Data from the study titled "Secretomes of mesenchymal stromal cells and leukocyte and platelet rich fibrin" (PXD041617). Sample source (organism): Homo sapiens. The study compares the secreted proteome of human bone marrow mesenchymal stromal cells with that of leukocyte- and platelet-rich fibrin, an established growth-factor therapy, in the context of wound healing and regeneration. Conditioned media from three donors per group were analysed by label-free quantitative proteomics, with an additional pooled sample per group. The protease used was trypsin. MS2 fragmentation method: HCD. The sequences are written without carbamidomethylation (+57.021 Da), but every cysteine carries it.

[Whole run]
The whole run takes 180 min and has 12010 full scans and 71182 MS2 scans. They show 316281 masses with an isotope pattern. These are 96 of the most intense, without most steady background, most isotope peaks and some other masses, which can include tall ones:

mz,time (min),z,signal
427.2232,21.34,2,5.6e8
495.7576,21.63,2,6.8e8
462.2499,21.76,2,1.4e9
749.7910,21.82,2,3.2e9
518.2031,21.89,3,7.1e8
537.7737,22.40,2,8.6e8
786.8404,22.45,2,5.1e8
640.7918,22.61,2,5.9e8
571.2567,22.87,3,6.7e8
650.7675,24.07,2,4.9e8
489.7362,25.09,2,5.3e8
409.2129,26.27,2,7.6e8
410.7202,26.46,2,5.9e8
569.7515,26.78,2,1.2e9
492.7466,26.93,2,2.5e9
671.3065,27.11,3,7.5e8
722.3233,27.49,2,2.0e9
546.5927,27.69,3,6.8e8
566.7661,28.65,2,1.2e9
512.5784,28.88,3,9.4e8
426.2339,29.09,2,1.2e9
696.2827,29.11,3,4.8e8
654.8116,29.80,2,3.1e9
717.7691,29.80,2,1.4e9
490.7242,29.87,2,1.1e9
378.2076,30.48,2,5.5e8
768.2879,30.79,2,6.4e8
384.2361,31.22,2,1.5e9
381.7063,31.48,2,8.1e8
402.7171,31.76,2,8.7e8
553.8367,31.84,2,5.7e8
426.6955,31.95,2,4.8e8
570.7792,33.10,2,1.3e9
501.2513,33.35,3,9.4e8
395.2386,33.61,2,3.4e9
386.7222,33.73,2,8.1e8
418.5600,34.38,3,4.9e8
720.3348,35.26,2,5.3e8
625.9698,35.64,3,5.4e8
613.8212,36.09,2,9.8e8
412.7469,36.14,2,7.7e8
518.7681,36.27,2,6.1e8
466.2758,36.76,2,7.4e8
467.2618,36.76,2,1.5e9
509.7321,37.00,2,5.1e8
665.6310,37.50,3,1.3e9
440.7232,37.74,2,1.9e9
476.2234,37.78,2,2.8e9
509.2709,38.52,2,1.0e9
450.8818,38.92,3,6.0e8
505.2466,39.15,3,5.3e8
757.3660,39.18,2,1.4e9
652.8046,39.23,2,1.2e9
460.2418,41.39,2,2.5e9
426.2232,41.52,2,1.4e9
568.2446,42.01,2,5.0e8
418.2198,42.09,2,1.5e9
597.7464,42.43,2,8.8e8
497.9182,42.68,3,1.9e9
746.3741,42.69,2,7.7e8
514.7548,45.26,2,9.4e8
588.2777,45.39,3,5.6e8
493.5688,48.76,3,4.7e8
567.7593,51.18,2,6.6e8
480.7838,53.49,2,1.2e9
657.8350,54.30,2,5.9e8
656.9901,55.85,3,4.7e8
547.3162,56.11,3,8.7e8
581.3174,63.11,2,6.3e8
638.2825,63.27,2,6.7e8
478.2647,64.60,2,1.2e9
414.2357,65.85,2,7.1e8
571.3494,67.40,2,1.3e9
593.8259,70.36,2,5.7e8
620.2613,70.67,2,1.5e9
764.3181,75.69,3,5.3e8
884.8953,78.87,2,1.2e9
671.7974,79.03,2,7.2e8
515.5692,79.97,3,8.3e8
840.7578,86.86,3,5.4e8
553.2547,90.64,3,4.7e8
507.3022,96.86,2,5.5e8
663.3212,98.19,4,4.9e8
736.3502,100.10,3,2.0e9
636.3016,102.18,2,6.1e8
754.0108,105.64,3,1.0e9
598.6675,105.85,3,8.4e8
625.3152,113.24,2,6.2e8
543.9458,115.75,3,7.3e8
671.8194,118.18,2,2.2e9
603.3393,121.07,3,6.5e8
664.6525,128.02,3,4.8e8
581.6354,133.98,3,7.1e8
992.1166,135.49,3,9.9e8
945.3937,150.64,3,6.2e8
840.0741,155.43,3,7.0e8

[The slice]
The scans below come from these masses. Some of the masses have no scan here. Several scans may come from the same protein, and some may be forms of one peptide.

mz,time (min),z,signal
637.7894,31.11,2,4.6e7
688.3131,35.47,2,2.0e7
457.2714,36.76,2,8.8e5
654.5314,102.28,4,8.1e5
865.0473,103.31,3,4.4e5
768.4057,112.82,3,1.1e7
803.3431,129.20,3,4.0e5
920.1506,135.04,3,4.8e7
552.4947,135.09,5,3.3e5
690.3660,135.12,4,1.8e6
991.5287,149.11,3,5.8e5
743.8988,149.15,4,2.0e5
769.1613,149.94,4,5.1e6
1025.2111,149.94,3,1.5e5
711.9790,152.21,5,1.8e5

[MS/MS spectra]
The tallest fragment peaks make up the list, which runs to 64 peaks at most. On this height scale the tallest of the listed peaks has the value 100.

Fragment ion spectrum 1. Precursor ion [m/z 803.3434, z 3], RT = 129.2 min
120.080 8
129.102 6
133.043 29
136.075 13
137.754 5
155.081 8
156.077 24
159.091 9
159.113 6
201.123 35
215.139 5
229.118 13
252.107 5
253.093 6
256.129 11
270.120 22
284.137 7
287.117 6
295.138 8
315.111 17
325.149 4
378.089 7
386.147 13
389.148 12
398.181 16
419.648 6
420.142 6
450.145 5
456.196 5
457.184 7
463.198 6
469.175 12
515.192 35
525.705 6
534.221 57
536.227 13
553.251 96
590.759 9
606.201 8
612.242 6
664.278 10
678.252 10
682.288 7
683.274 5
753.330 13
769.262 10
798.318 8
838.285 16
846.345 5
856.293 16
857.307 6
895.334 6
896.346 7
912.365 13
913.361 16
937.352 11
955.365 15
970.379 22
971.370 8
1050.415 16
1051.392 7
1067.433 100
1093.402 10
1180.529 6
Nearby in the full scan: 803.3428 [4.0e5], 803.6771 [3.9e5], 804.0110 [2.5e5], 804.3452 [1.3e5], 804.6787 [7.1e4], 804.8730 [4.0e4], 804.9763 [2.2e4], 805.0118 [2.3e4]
Peak labels: 156.077 [y(1) +H] | 270.120 [y(2) +N] | 456.196 [y(3) +W] | 553.251 [y(4) +P] | 682.288 [y(5) +E] | 753.330 [y(6) +A] | 913.361 [y(7) +C] | 457.184 [y(7)²⁺] | 970.379 [y(8) +G] | 1067.433 [y(9) +P] | 534.221 [y(9)²⁺] | 1180.529 [y(10) +L] | 590.759 [y(10)²⁺] | 229.118 [b(2) +DL] | 389.148 [b(3) +C] | 606.201 [b(5) +GC] | 769.262 [b(6) +Y] | 856.293 [b(7) +S] | 955.365 [b(8) +V] | 252.107 [y(2)-H2O] | 253.093 [y(2)-NH3] | 536.227 [y(4)-NH3] | 664.278 [y(5)-H2O] | 1050.415 [y(9)-NH3] | 525.705 [y(9)-NH3²⁺] | 838.285 [b(7)-H2O] | 937.352 [b(8)-H2O] | 201.123 [a(2)] | 155.081 [PG internal] | 284.137 [PW internal] | 315.111 [PGC internal] | 378.089 [CGC internal] | 386.147 [PGCA internal] | 398.181 [PWN internal] | 515.192 [PGCAE internal] | 612.242 [PGCAEP internal] | 133.043 [immonium C(cam)] | 136.075 [immonium Y] | 159.091 [immonium W]
Best candidate: DLCGCYSVSSVLPGCAEPWNH
Assignment confidence: near certain

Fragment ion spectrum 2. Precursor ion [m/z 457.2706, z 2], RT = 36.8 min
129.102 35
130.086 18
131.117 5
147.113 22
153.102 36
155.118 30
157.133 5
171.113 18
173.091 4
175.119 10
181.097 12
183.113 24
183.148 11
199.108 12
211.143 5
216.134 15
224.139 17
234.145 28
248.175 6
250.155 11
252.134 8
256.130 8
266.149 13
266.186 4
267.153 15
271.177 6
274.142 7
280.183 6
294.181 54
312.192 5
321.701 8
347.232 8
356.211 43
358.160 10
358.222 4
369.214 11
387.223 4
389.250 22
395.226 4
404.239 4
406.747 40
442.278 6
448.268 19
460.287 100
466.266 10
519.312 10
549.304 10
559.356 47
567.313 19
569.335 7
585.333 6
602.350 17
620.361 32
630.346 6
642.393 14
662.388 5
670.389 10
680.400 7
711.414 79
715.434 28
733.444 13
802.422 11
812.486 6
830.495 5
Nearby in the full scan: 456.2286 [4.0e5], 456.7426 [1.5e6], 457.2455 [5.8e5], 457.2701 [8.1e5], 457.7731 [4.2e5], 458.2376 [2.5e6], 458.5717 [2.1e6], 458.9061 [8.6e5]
Peak labels: 147.113 [y(1) +K] | 234.145 [y(2) +S] | 347.232 [y(3) +L] | 519.312 [y(5) +AT] | 602.350 [y(6) +T[Dehydrated]] | 715.434 [y(7) +L] | 358.222 [y(7)²⁺] | 812.486 [y(8) +P] | 406.747 [y(8)²⁺] | 199.108 [b(2) +TP] | 312.192 [b(3) +L] | 395.226 [b(4) +T[Dehydrated]] | 466.266 [b(5) +A] | 567.313 [b(6) +T] | 680.400 [b(7) +L] | 129.102 [y(1)-H2O] | 130.086 [y(1)-NH3] | 216.134 [y(2)-H2O] | 181.097 [b(2)-H2O] | 294.181 [b(3)-H2O] | 549.304 [b(6)-H2O] | 662.388 [b(7)-H2O] | 171.113 [a(2)] | 256.130 [T[Dehydrated]AT internal] | 369.214 [LT[Dehydrated]AT internal]
Best candidate: TPLT[Dehydrated]ATLSK
Assignment confidence: toss-up
Close rivals: T[Dehydrated]PLTATLSK, long shot
The peaks do not settle the modification site.

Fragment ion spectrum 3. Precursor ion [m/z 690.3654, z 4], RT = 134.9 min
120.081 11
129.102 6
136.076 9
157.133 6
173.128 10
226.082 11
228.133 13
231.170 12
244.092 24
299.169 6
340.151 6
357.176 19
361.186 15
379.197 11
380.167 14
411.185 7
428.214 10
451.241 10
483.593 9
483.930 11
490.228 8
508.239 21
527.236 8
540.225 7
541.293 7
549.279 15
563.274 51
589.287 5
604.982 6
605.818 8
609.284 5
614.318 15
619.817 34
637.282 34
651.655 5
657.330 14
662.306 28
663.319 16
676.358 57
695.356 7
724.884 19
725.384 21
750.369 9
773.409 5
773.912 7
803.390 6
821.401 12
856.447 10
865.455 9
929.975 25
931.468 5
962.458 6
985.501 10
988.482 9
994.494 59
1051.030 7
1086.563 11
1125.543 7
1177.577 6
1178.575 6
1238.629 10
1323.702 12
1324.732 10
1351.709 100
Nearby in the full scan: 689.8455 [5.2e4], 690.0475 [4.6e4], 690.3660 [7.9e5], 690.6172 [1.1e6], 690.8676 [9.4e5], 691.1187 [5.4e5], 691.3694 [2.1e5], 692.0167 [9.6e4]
Peak labels: 231.170 [y(2) +LV] | 663.319 [b(6)] | 988.482 [b(9) +PEV] | 1125.543 [b(10) +H] | 563.274 [b(10)²⁺] | 1238.629 [b(11) +L] | 619.817 [b(11)²⁺] | 1351.709 [b(12) +L] | 676.358 [b(12)²⁺] | 451.241 [b(12)³⁺] | 724.884 [b(13)²⁺ +P] | 483.593 [b(13)³⁺] | 773.409 [b(14)²⁺ +P] | 865.455 [b(16)²⁺ +PS] | 929.975 [b(17)²⁺ +E] | 994.494 [b(18)²⁺ +E] | 1051.030 [b(19)²⁺ +L] | 1086.563 [b(20)²⁺ +A] | 856.447 [b(16)-H2O²⁺] | 226.082 [NE-H2O internal] | 228.133 [LN internal] | 244.092 [NE internal] | 299.169 [ALN internal] | 357.176 [LNE internal] | 379.197 [PPPS internal] | 411.185 [PPSE internal] | 428.214 [ALNE internal] | 508.239 [PPPSE internal] | 540.225 [PPSEE internal] | 637.282 [PPPSEE internal] | 120.081 [immonium F] | 483.930 [b(13)³⁺ iso1] | 725.384 [b(13)²⁺ iso1] | 773.912 [b(14)²⁺ iso1]
Best candidate: SGNTFRPEVHLLPPPSEELALNELV
Assignment confidence: near certain

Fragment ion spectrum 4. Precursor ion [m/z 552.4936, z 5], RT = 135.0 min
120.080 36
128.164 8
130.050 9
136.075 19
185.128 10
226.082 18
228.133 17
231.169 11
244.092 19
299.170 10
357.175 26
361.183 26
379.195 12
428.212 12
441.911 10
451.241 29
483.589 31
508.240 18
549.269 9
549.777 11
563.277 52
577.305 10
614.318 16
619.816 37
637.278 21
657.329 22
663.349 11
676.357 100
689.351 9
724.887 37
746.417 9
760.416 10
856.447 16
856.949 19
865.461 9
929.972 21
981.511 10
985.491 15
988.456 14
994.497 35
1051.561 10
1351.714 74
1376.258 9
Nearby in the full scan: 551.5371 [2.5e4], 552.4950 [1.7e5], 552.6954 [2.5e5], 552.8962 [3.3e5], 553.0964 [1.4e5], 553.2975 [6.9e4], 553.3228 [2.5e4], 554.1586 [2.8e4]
Same neutral mass as scan 3, in a different charge state and at about the same time. Recurring here: scan 3's b(12)²⁺, b(12)³⁺, b(13)²⁺, b(13)³⁺, b(16)²⁺, b(17)²⁺, b(18)²⁺ and y(2).
Peak labels: 231.169 [y(2) +LV] | 563.277 [b(10)²⁺] | 619.816 [b(11)²⁺ +L] | 1351.714 [b(12) +L] | 676.357 [b(12)²⁺] | 451.241 [b(12)³⁺] | 724.887 [b(13)²⁺ +P] | 483.589 [b(13)³⁺] | 865.461 [b(16)²⁺ +PPS] | 577.305 [b(16)³⁺] | 929.972 [b(17)²⁺ +E] | 994.497 [b(18)²⁺ +E] | 856.447 [b(16)-H2O²⁺] | 856.949 [b(16)-NH3²⁺] | 985.491 [b(18)-H2O²⁺] | 185.128 [LA internal] | 226.082 [NE-H2O internal] | 228.133 [LN internal] | 244.092 [NE internal] | 299.170 [ALN internal] | 357.175 [LNE internal] | 379.195 [PPPS internal] | 428.212 [ALNE internal] | 508.240 [PPPSE internal] | 637.278 [PPPSEE internal] | 120.080 [immonium F]
Best candidate: SGNTFRPEVHLLPPPSEELALNELV
Assignment confidence: very likely

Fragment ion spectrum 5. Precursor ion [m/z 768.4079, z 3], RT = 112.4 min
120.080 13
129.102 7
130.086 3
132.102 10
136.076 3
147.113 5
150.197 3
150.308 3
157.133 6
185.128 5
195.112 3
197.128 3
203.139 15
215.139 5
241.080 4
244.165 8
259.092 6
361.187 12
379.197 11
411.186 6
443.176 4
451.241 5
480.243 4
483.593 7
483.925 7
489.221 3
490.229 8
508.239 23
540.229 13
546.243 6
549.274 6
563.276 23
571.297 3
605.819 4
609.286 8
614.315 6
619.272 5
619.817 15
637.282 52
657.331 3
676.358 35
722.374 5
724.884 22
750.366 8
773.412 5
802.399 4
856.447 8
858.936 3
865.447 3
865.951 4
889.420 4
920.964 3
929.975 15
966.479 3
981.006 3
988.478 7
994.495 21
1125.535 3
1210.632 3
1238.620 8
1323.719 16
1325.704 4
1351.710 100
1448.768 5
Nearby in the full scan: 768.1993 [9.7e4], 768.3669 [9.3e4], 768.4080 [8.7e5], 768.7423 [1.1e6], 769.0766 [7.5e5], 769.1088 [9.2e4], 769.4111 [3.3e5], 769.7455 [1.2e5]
Compared with scan 4, this peptide measures about 455.23 Da lighter. The peaks in common include scan 4's b(10)²⁺, b(11)²⁺, b(12), b(12)²⁺, b(13)²⁺, b(16)²⁺, b(17)²⁺ and b(18)²⁺.
Peak labels: 132.102 [y(1) +L] | 203.139 [y(2) +A] | 889.420 [b(8)] | 988.478 [b(9) +V] | 1125.535 [b(10) +H] | 563.276 [b(10)²⁺] | 1238.620 [b(11) +L] | 619.817 [b(11)²⁺] | 1351.710 [b(12) +L] | 676.358 [b(12)²⁺] | 1448.768 [b(13) +P] | 724.884 [b(13)²⁺] | 773.412 [b(14)²⁺ +P] | 865.447 [b(16)²⁺ +PS] | 929.975 [b(17)²⁺ +E] | 994.495 [b(18)²⁺ +E] | 185.128 [y(2)-H2O] | 856.447 [b(16)-H2O²⁺] | 920.964 [b(17)-H2O²⁺] | 1210.632 [a(11)] | 1323.719 [a(12)] | 195.112 [PP internal] | 241.080 [EE-H2O internal] | 259.092 [EE internal] | 379.197 [PPPS internal] | 411.186 [PPSE internal] | 443.176 [PSEE internal] | 508.239 [PPPSE internal] | 540.229 [PPSEE internal] | 637.282 [PPPSEE internal] | 120.080 [immonium F] | 865.951 [b(16)²⁺ iso1]
Best candidate: SGNTFRPEVHLLPPPSEELAL
Assignment confidence: near certain

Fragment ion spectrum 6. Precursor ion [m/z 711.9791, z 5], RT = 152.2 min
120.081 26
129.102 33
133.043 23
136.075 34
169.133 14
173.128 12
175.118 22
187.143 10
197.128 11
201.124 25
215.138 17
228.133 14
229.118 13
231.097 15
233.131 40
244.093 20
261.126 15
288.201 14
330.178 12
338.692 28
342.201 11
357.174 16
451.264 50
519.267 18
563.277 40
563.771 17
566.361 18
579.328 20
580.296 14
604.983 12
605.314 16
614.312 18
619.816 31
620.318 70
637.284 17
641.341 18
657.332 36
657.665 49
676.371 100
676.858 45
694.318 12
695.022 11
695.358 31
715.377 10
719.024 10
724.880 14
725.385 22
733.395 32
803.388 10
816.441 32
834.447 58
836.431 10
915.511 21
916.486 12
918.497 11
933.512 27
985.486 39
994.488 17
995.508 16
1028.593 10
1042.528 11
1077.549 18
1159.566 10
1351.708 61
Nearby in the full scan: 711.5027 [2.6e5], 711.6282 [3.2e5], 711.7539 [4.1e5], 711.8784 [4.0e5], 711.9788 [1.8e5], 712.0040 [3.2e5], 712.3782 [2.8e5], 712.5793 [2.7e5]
Peak labels: 175.118 [y(1) +R] | 519.267 [y(4) +CLA] | 620.318 [y(5) +T] | 733.395 [y(6) +L] | 834.447 [y(7) +T] | 933.512 [y(8) +V] | 563.277 [b(10)²⁺] | 619.816 [b(11)²⁺ +L] | 1351.708 [b(12) +L] | 724.880 [b(13)²⁺ +P] | 614.312 [b(17)³⁺] | 985.486 [b(18)²⁺ +E] | 657.332 [b(18)³⁺] | 695.022 [b(19)³⁺ +L] | 1077.549 [b(20)²⁺ +A] | 816.441 [y(7)-H2O] | 915.511 [y(8)-H2O] | 916.486 [y(8)-NH3] | 1028.593 [y(9)-H2O] | 579.328 [y(10)-H2O²⁺] | 173.128 [VT-CO internal] | 187.143 [TL-CO internal] | 197.128 [TL-H2O internal] | 201.124 [VT internal] | 215.138 [TL internal] | 228.133 [LN internal] | 229.118 [EV internal] | 244.093 [NE internal] | 342.201 [ELV internal] | 357.174 [LNE internal] | 120.081 [immonium F] | 133.043 [immonium C(cam)] | 657.665 [b(18)³⁺ iso1] | 725.385 [b(13)²⁺ iso1]
Best candidate: SGNTFRPEVHLLPPPS[Dehydrated]EELALNELVTLTCLAR
Assignment confidence: long shot
Close rivals: SGNTFRPEVHLLPPPSE[Dehydrated]ELALNELVTLTCLAR, long shot; SGNTFRPEVHLLPPPSEE[Dehydrated]LALNELVTLTCLAR, long shot
The peaks do not settle the modification site.

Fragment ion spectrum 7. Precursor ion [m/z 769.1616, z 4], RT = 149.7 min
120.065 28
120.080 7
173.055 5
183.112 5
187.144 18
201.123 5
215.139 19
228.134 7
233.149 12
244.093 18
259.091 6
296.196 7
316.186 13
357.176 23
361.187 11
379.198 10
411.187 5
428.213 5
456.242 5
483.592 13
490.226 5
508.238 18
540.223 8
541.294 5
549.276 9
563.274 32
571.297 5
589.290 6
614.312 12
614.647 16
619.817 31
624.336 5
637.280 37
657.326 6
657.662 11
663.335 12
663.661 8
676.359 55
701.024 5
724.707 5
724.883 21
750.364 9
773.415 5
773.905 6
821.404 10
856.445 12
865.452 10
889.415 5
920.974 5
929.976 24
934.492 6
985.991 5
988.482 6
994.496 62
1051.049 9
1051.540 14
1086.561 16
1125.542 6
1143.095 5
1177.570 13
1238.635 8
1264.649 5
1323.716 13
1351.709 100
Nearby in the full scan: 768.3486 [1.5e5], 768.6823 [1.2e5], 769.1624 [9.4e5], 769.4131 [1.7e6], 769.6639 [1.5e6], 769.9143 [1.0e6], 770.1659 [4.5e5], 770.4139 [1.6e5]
Against scan 3, the neutral mass is about 315.18 Da heavier. Shared peaks include scan 3's b(12)²⁺, b(13)²⁺, b(13)³⁺, b(14)²⁺, b(16)²⁺, b(17)²⁺, b(18)²⁺ and b(20)²⁺.
Peak labels: 120.065 [y(1) +T] | 233.149 [y(2) +L] | 889.415 [b(8)] | 988.482 [b(9) +V] | 1125.542 [b(10) +H] | 563.274 [b(10)²⁺] | 1238.635 [b(11) +L] | 619.817 [b(11)²⁺] | 1351.709 [b(12) +L] | 676.359 [b(12)²⁺] | 724.883 [b(13)²⁺ +P] | 483.592 [b(13)³⁺] | 773.415 [b(14)²⁺ +P] | 865.452 [b(16)²⁺ +PS] | 929.976 [b(17)²⁺ +E] | 994.496 [b(18)²⁺ +E] | 663.335 [b(18)³⁺] | 701.024 [b(19)³⁺ +L] | 1086.561 [b(20)²⁺ +A] | 724.707 [b(20)³⁺] | 1143.095 [b(21)²⁺ +L] | 1264.649 [b(23)²⁺ +NE] | 215.139 [y(2)-H2O] | 316.186 [y(3)-H2O] | 856.445 [b(16)-H2O²⁺] | 920.974 [b(17)-H2O²⁺] | 985.991 [b(18)-NH3²⁺] | 1323.716 [a(12)] | 183.112 [VT-H2O internal] | 201.123 [VT internal] | 228.134 [LN internal] | 244.093 [NE internal] | 259.091 [EE internal] | 357.176 [LNE internal] | 379.198 [PPPS internal] | 411.187 [PPSE internal] | 428.213 [ALNE internal] | 456.242 [NELV internal] | 508.238 [PPPSE internal] | 637.280 [PPPSEE internal] | 120.080 [immonium F]
Best candidate: SGNTFRPEVHLLPPPSEELALNELVTLT
Assignment confidence: near certain

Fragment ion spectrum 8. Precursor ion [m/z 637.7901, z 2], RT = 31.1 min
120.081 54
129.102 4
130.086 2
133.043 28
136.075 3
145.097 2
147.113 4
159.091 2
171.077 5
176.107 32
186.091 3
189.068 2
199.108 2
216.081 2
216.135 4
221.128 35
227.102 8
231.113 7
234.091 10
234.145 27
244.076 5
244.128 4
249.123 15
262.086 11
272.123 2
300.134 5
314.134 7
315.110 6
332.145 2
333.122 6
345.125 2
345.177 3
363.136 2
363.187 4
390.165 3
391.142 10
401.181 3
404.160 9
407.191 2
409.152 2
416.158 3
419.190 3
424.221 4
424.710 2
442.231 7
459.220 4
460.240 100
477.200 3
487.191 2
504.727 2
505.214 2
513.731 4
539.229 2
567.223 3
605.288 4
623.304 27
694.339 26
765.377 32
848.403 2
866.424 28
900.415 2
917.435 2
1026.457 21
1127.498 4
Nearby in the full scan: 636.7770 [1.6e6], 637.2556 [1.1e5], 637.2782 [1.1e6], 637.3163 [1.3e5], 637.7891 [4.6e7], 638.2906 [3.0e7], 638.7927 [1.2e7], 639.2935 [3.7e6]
Peak labels: 147.113 [y(1) +K] | 234.145 [y(2) +S] | 363.187 [y(3) +E] | 460.240 [y(4) +P] | 623.304 [y(5) +Y] | 694.339 [y(6) +A] | 765.377 [y(7) +A] | 866.424 [y(8) +T] | 1026.457 [y(9) +C] | 513.731 [y(9)²⁺] | 1127.498 [y(10) +T] | 249.123 [b(2) +FT] | 409.152 [b(3) +C] | 129.102 [y(1)-H2O] | 130.086 [y(1)-NH3] | 216.135 [y(2)-H2O] | 345.177 [y(3)-H2O] | 442.231 [y(4)-H2O] | 605.288 [y(5)-H2O] | 424.710 [y(8)-H2O²⁺] | 504.727 [y(9)-H2O²⁺] | 505.214 [y(9)-NH3²⁺] | 231.113 [b(2)-H2O] | 391.142 [b(3)-H2O] | 221.128 [a(2)] | 199.108 [PE-CO internal] | 227.102 [PE internal] | 234.091 [TC-CO internal] | 244.076 [TC-H2O internal] | 244.128 [TAA internal] | 262.086 [TC internal] | 314.134 [PES internal] | 315.110 [CTA-H2O internal] | 333.122 [CTA internal] | 390.165 [YPE internal] | 404.160 [CTAA internal] | 407.191 [TAAY internal] | 477.200 [YPES internal] | 120.081 [immonium F] | 133.043 [immonium C(cam)] | 136.075 [immonium Y]
Best candidate: FTCTAAYPESK
Assignment confidence: near certain

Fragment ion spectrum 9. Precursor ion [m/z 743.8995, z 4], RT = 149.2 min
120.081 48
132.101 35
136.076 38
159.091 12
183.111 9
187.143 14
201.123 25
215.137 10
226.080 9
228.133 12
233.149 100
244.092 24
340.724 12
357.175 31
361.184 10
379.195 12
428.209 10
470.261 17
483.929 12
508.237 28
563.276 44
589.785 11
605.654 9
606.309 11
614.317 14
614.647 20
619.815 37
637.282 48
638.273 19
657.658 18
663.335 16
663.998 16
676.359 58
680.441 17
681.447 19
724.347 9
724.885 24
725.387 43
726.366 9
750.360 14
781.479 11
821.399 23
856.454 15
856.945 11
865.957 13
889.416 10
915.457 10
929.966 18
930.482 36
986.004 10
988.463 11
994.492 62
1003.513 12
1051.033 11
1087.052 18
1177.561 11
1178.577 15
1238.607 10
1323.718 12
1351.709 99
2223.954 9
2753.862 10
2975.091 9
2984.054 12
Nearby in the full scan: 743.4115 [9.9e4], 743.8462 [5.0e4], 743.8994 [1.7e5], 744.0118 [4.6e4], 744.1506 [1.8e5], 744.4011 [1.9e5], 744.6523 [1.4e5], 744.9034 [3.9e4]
Compared with scan 7, the neutral mass is about 101.05 Da lighter. Shared peaks include that scan's b(10)²⁺, b(11)²⁺, b(12), b(12)²⁺, b(13)²⁺, b(17)²⁺, b(18)²⁺ and b(18)³⁺. Moved by the same mass: scan 7's y(2) to 132.101 (y(1) here).
Peak labels: 132.101 [y(1) +L] | 233.149 [y(2) +T] | 889.416 [b(8)] | 563.276 [b(10)²⁺ +VH] | 1238.607 [b(11) +L] | 619.815 [b(11)²⁺] | 1351.709 [b(12) +L] | 676.359 [b(12)²⁺] | 724.885 [b(13)²⁺ +P] | 929.966 [b(17)²⁺] | 994.492 [b(18)²⁺ +E] | 663.335 [b(18)³⁺] | 1051.033 [b(19)²⁺ +L] | 215.137 [y(2)-H2O] | 856.454 [b(16)-H2O²⁺] | 856.945 [b(16)-NH3²⁺] | 1323.718 [a(12)] | 183.111 [VT-H2O internal] | 201.123 [VT internal] | 226.080 [NE-H2O internal] | 228.133 [LN internal] | 244.092 [NE internal] | 357.175 [LNE internal] | 379.195 [PPPS internal] | 470.261 [LNEL internal] | 508.237 [PPPSE internal] | 637.282 [PPPSEE internal] | 120.081 [immonium F]
Best candidate: SGNTFRPEVHLLPPPSEELALNELVTL
Assignment confidence: very likely

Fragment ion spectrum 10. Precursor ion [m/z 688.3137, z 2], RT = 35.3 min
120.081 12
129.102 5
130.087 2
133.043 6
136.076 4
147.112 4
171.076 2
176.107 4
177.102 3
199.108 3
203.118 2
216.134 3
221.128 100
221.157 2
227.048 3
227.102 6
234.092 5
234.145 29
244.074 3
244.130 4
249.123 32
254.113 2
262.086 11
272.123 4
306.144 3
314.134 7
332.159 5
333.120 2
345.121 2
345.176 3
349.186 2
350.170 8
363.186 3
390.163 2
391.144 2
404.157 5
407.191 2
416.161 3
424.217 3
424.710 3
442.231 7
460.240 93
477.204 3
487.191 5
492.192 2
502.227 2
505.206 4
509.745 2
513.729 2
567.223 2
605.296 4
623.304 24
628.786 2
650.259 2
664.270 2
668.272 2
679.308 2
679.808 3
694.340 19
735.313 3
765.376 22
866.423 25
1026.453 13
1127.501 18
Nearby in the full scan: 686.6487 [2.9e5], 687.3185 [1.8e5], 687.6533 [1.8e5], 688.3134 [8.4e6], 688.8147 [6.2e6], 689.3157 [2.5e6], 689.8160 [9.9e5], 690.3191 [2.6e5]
Against scan 8, the neutral mass is about 101.05 Da heavier. The peaks in common include scan 8's y(4), y(5), y(6), y(7), y(8), y(9), y(9)²⁺ and y(10). Moved by the same mass: scan 8's b(2) to 350.170 (b(3) here).
Peak labels: 147.112 [y(1) +K] | 234.145 [y(2) +S] | 363.186 [y(3) +E] | 460.240 [y(4) +P] | 623.304 [y(5) +Y] | 694.340 [y(6) +A] | 765.376 [y(7) +A] | 866.423 [y(8) +T] | 1026.453 [y(9) +C] | 513.729 [y(9)²⁺] | 1127.501 [y(10) +T] | 249.123 [b(2) +TF] | 350.170 [b(3) +T] | 129.102 [y(1)-H2O] | 130.087 [y(1)-NH3] | 216.134 [y(2)-H2O] | 345.176 [y(3)-H2O] | 442.231 [y(4)-H2O] | 605.296 [y(5)-H2O] | 424.710 [y(8)-H2O²⁺] | 628.786 [y(11)-H2O²⁺] | 332.159 [b(3)-H2O] | 492.192 [b(4)-H2O] | 664.270 [b(6)-H2O] | 735.313 [b(7)-H2O] | 221.128 [a(2)] | 679.308 [parent-H2O²⁺] | 199.108 [PE-CO internal] | 227.102 [PE internal] | 234.092 [TC-CO internal] | 244.074 [TC-H2O internal] | 244.130 [TAA internal] | 262.086 [TC internal] | 306.144 [AAY internal] | 314.134 [PES internal] | 333.120 [CTA internal] | 390.163 [YPE internal] | 404.157 [CTAA internal] | 407.191 [TAAY internal] | 120.081 [immonium F] | 133.043 [immonium C(cam)] | 136.076 [immonium Y] | 679.808 [parent-H2O²⁺ iso1]
Best candidate: TFTCTAAYPESK
Assignment confidence: near certain

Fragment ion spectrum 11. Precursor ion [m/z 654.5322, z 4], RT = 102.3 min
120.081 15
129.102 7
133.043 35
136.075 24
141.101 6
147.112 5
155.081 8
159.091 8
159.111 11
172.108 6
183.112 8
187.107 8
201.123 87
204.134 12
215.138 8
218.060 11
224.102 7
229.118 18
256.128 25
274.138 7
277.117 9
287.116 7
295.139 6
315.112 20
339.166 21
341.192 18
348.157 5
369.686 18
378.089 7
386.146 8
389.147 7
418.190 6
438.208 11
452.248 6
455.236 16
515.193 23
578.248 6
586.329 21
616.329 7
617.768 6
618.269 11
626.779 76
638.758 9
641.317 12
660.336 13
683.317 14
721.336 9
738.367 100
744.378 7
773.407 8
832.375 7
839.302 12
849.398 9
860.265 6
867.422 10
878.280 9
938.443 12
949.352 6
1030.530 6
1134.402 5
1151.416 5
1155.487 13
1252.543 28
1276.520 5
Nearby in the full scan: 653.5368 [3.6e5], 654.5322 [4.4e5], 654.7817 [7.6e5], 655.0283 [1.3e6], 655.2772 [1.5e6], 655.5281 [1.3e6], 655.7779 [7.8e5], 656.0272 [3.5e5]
Peak labels: none made
Best candidate: unassigned

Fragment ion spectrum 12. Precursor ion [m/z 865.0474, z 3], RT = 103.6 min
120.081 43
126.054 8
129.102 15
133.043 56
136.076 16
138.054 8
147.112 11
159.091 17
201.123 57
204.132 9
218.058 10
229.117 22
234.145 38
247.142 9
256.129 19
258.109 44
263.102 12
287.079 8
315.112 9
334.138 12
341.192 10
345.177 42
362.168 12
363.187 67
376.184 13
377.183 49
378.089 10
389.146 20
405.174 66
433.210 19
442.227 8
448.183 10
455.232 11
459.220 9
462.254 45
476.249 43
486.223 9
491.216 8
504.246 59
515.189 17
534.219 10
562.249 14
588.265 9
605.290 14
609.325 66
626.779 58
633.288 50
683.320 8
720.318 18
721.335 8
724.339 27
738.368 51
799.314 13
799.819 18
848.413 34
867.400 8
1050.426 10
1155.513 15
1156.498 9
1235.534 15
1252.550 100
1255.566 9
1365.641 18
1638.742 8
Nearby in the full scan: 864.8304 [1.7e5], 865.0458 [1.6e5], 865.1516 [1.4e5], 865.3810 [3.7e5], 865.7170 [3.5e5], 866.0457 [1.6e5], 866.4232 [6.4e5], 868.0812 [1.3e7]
Against scan 1, the neutral mass is about 185.11 Da heavier. The peaks in common include that scan's b(2) and b(3). Shifted by that mass: that scan's y(1) to 341.192 (y(3) here), y(2) to 455.232 (y(4) here), y(4) to 738.368 (y(6) here), y(5) to 867.400 (y(7) here), y(8) to 1155.513 (y(10) here).
Peak labels: 147.112 [y(1) +K] | 204.132 [y(2) +G] | 341.192 [y(3) +H] | 455.232 [y(4) +N] | 738.368 [y(6) +PW] | 867.400 [y(7) +E] | 1155.513 [y(10) +GCA] | 1252.550 [y(11) +P] | 626.779 [y(11)²⁺] | 1365.641 [y(12) +L] | 683.320 [y(12)²⁺] | 1638.742 [y(15) +SSV] | 229.117 [b(2) +DL] | 389.146 [b(3) +C] | 129.102 [y(1)-H2O] | 721.335 [y(6)-NH3] | 1235.534 [y(11)-NH3] | 724.339 [y(13)-NH3²⁺] | 201.123 [a(2)] | 315.112 [PGC internal] | 378.089 [CGC internal] | 515.189 [PGCAE internal] | 133.043 [immonium C(cam)] | 136.076 [immonium Y] | 159.091 [immonium W]
Best candidate: DLCGCYSVSSVLPGCAEPWNHGK
Assignment confidence: near certain

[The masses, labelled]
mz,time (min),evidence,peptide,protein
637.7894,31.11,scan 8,FTCTAAYPESK,IGHA1
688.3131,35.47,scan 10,TFTCTAAYPESK,IGHA1
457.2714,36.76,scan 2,TPLT[Dehydrated]ATLSK (site uncertain),IGHA1
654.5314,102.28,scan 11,unassigned,-
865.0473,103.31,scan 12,DLCGCYSVSSVLPGCAEPWNHGK,IGHA1
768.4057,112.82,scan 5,SGNTFRPEVHLLPPPSEELAL,IGHA1 (or a close relative)
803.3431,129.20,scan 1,DLCGCYSVSSVLPGCAEPWNH,IGHA1
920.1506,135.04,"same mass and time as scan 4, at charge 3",SGNTFRPEVHLLPPPSEELALNELV,IGHA1 (or a close relative)
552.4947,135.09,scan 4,SGNTFRPEVHLLPPPSEELALNELV,IGHA1 (or a close relative)
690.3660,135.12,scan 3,SGNTFRPEVHLLPPPSEELALNELV,IGHA1 (or a close relative)
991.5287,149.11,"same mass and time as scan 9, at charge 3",SGNTFRPEVHLLPPPSEELALNELVTL,IGHA1 (or a close relative)
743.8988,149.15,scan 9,SGNTFRPEVHLLPPPSEELALNELVTL,IGHA1 (or a close relative)
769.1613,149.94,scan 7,SGNTFRPEVHLLPPPSEELALNELVTLT,IGHA1 (or a close relative)
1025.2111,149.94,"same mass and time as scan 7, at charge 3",SGNTFRPEVHLLPPPSEELALNELVTLT,IGHA1 (or a close relative)
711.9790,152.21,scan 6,SGNTFRPEVHLLPPPS[Dehydrated]EELALNELVTLTCLAR (only a guess),"IGHA1 (or a close relative), if the peptide is right"

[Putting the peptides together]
- Scans 1, 2, 3, 4, 5, 7, 8, 9, 10 and 12: 9 peptides of Immunoglobulin heavy constant alpha 1 (IGHA1, P01876). These scans cover residues 178-249 of its 398 residues. 4 of the peptides could also come from a close relative. Scan 6 may belong here too.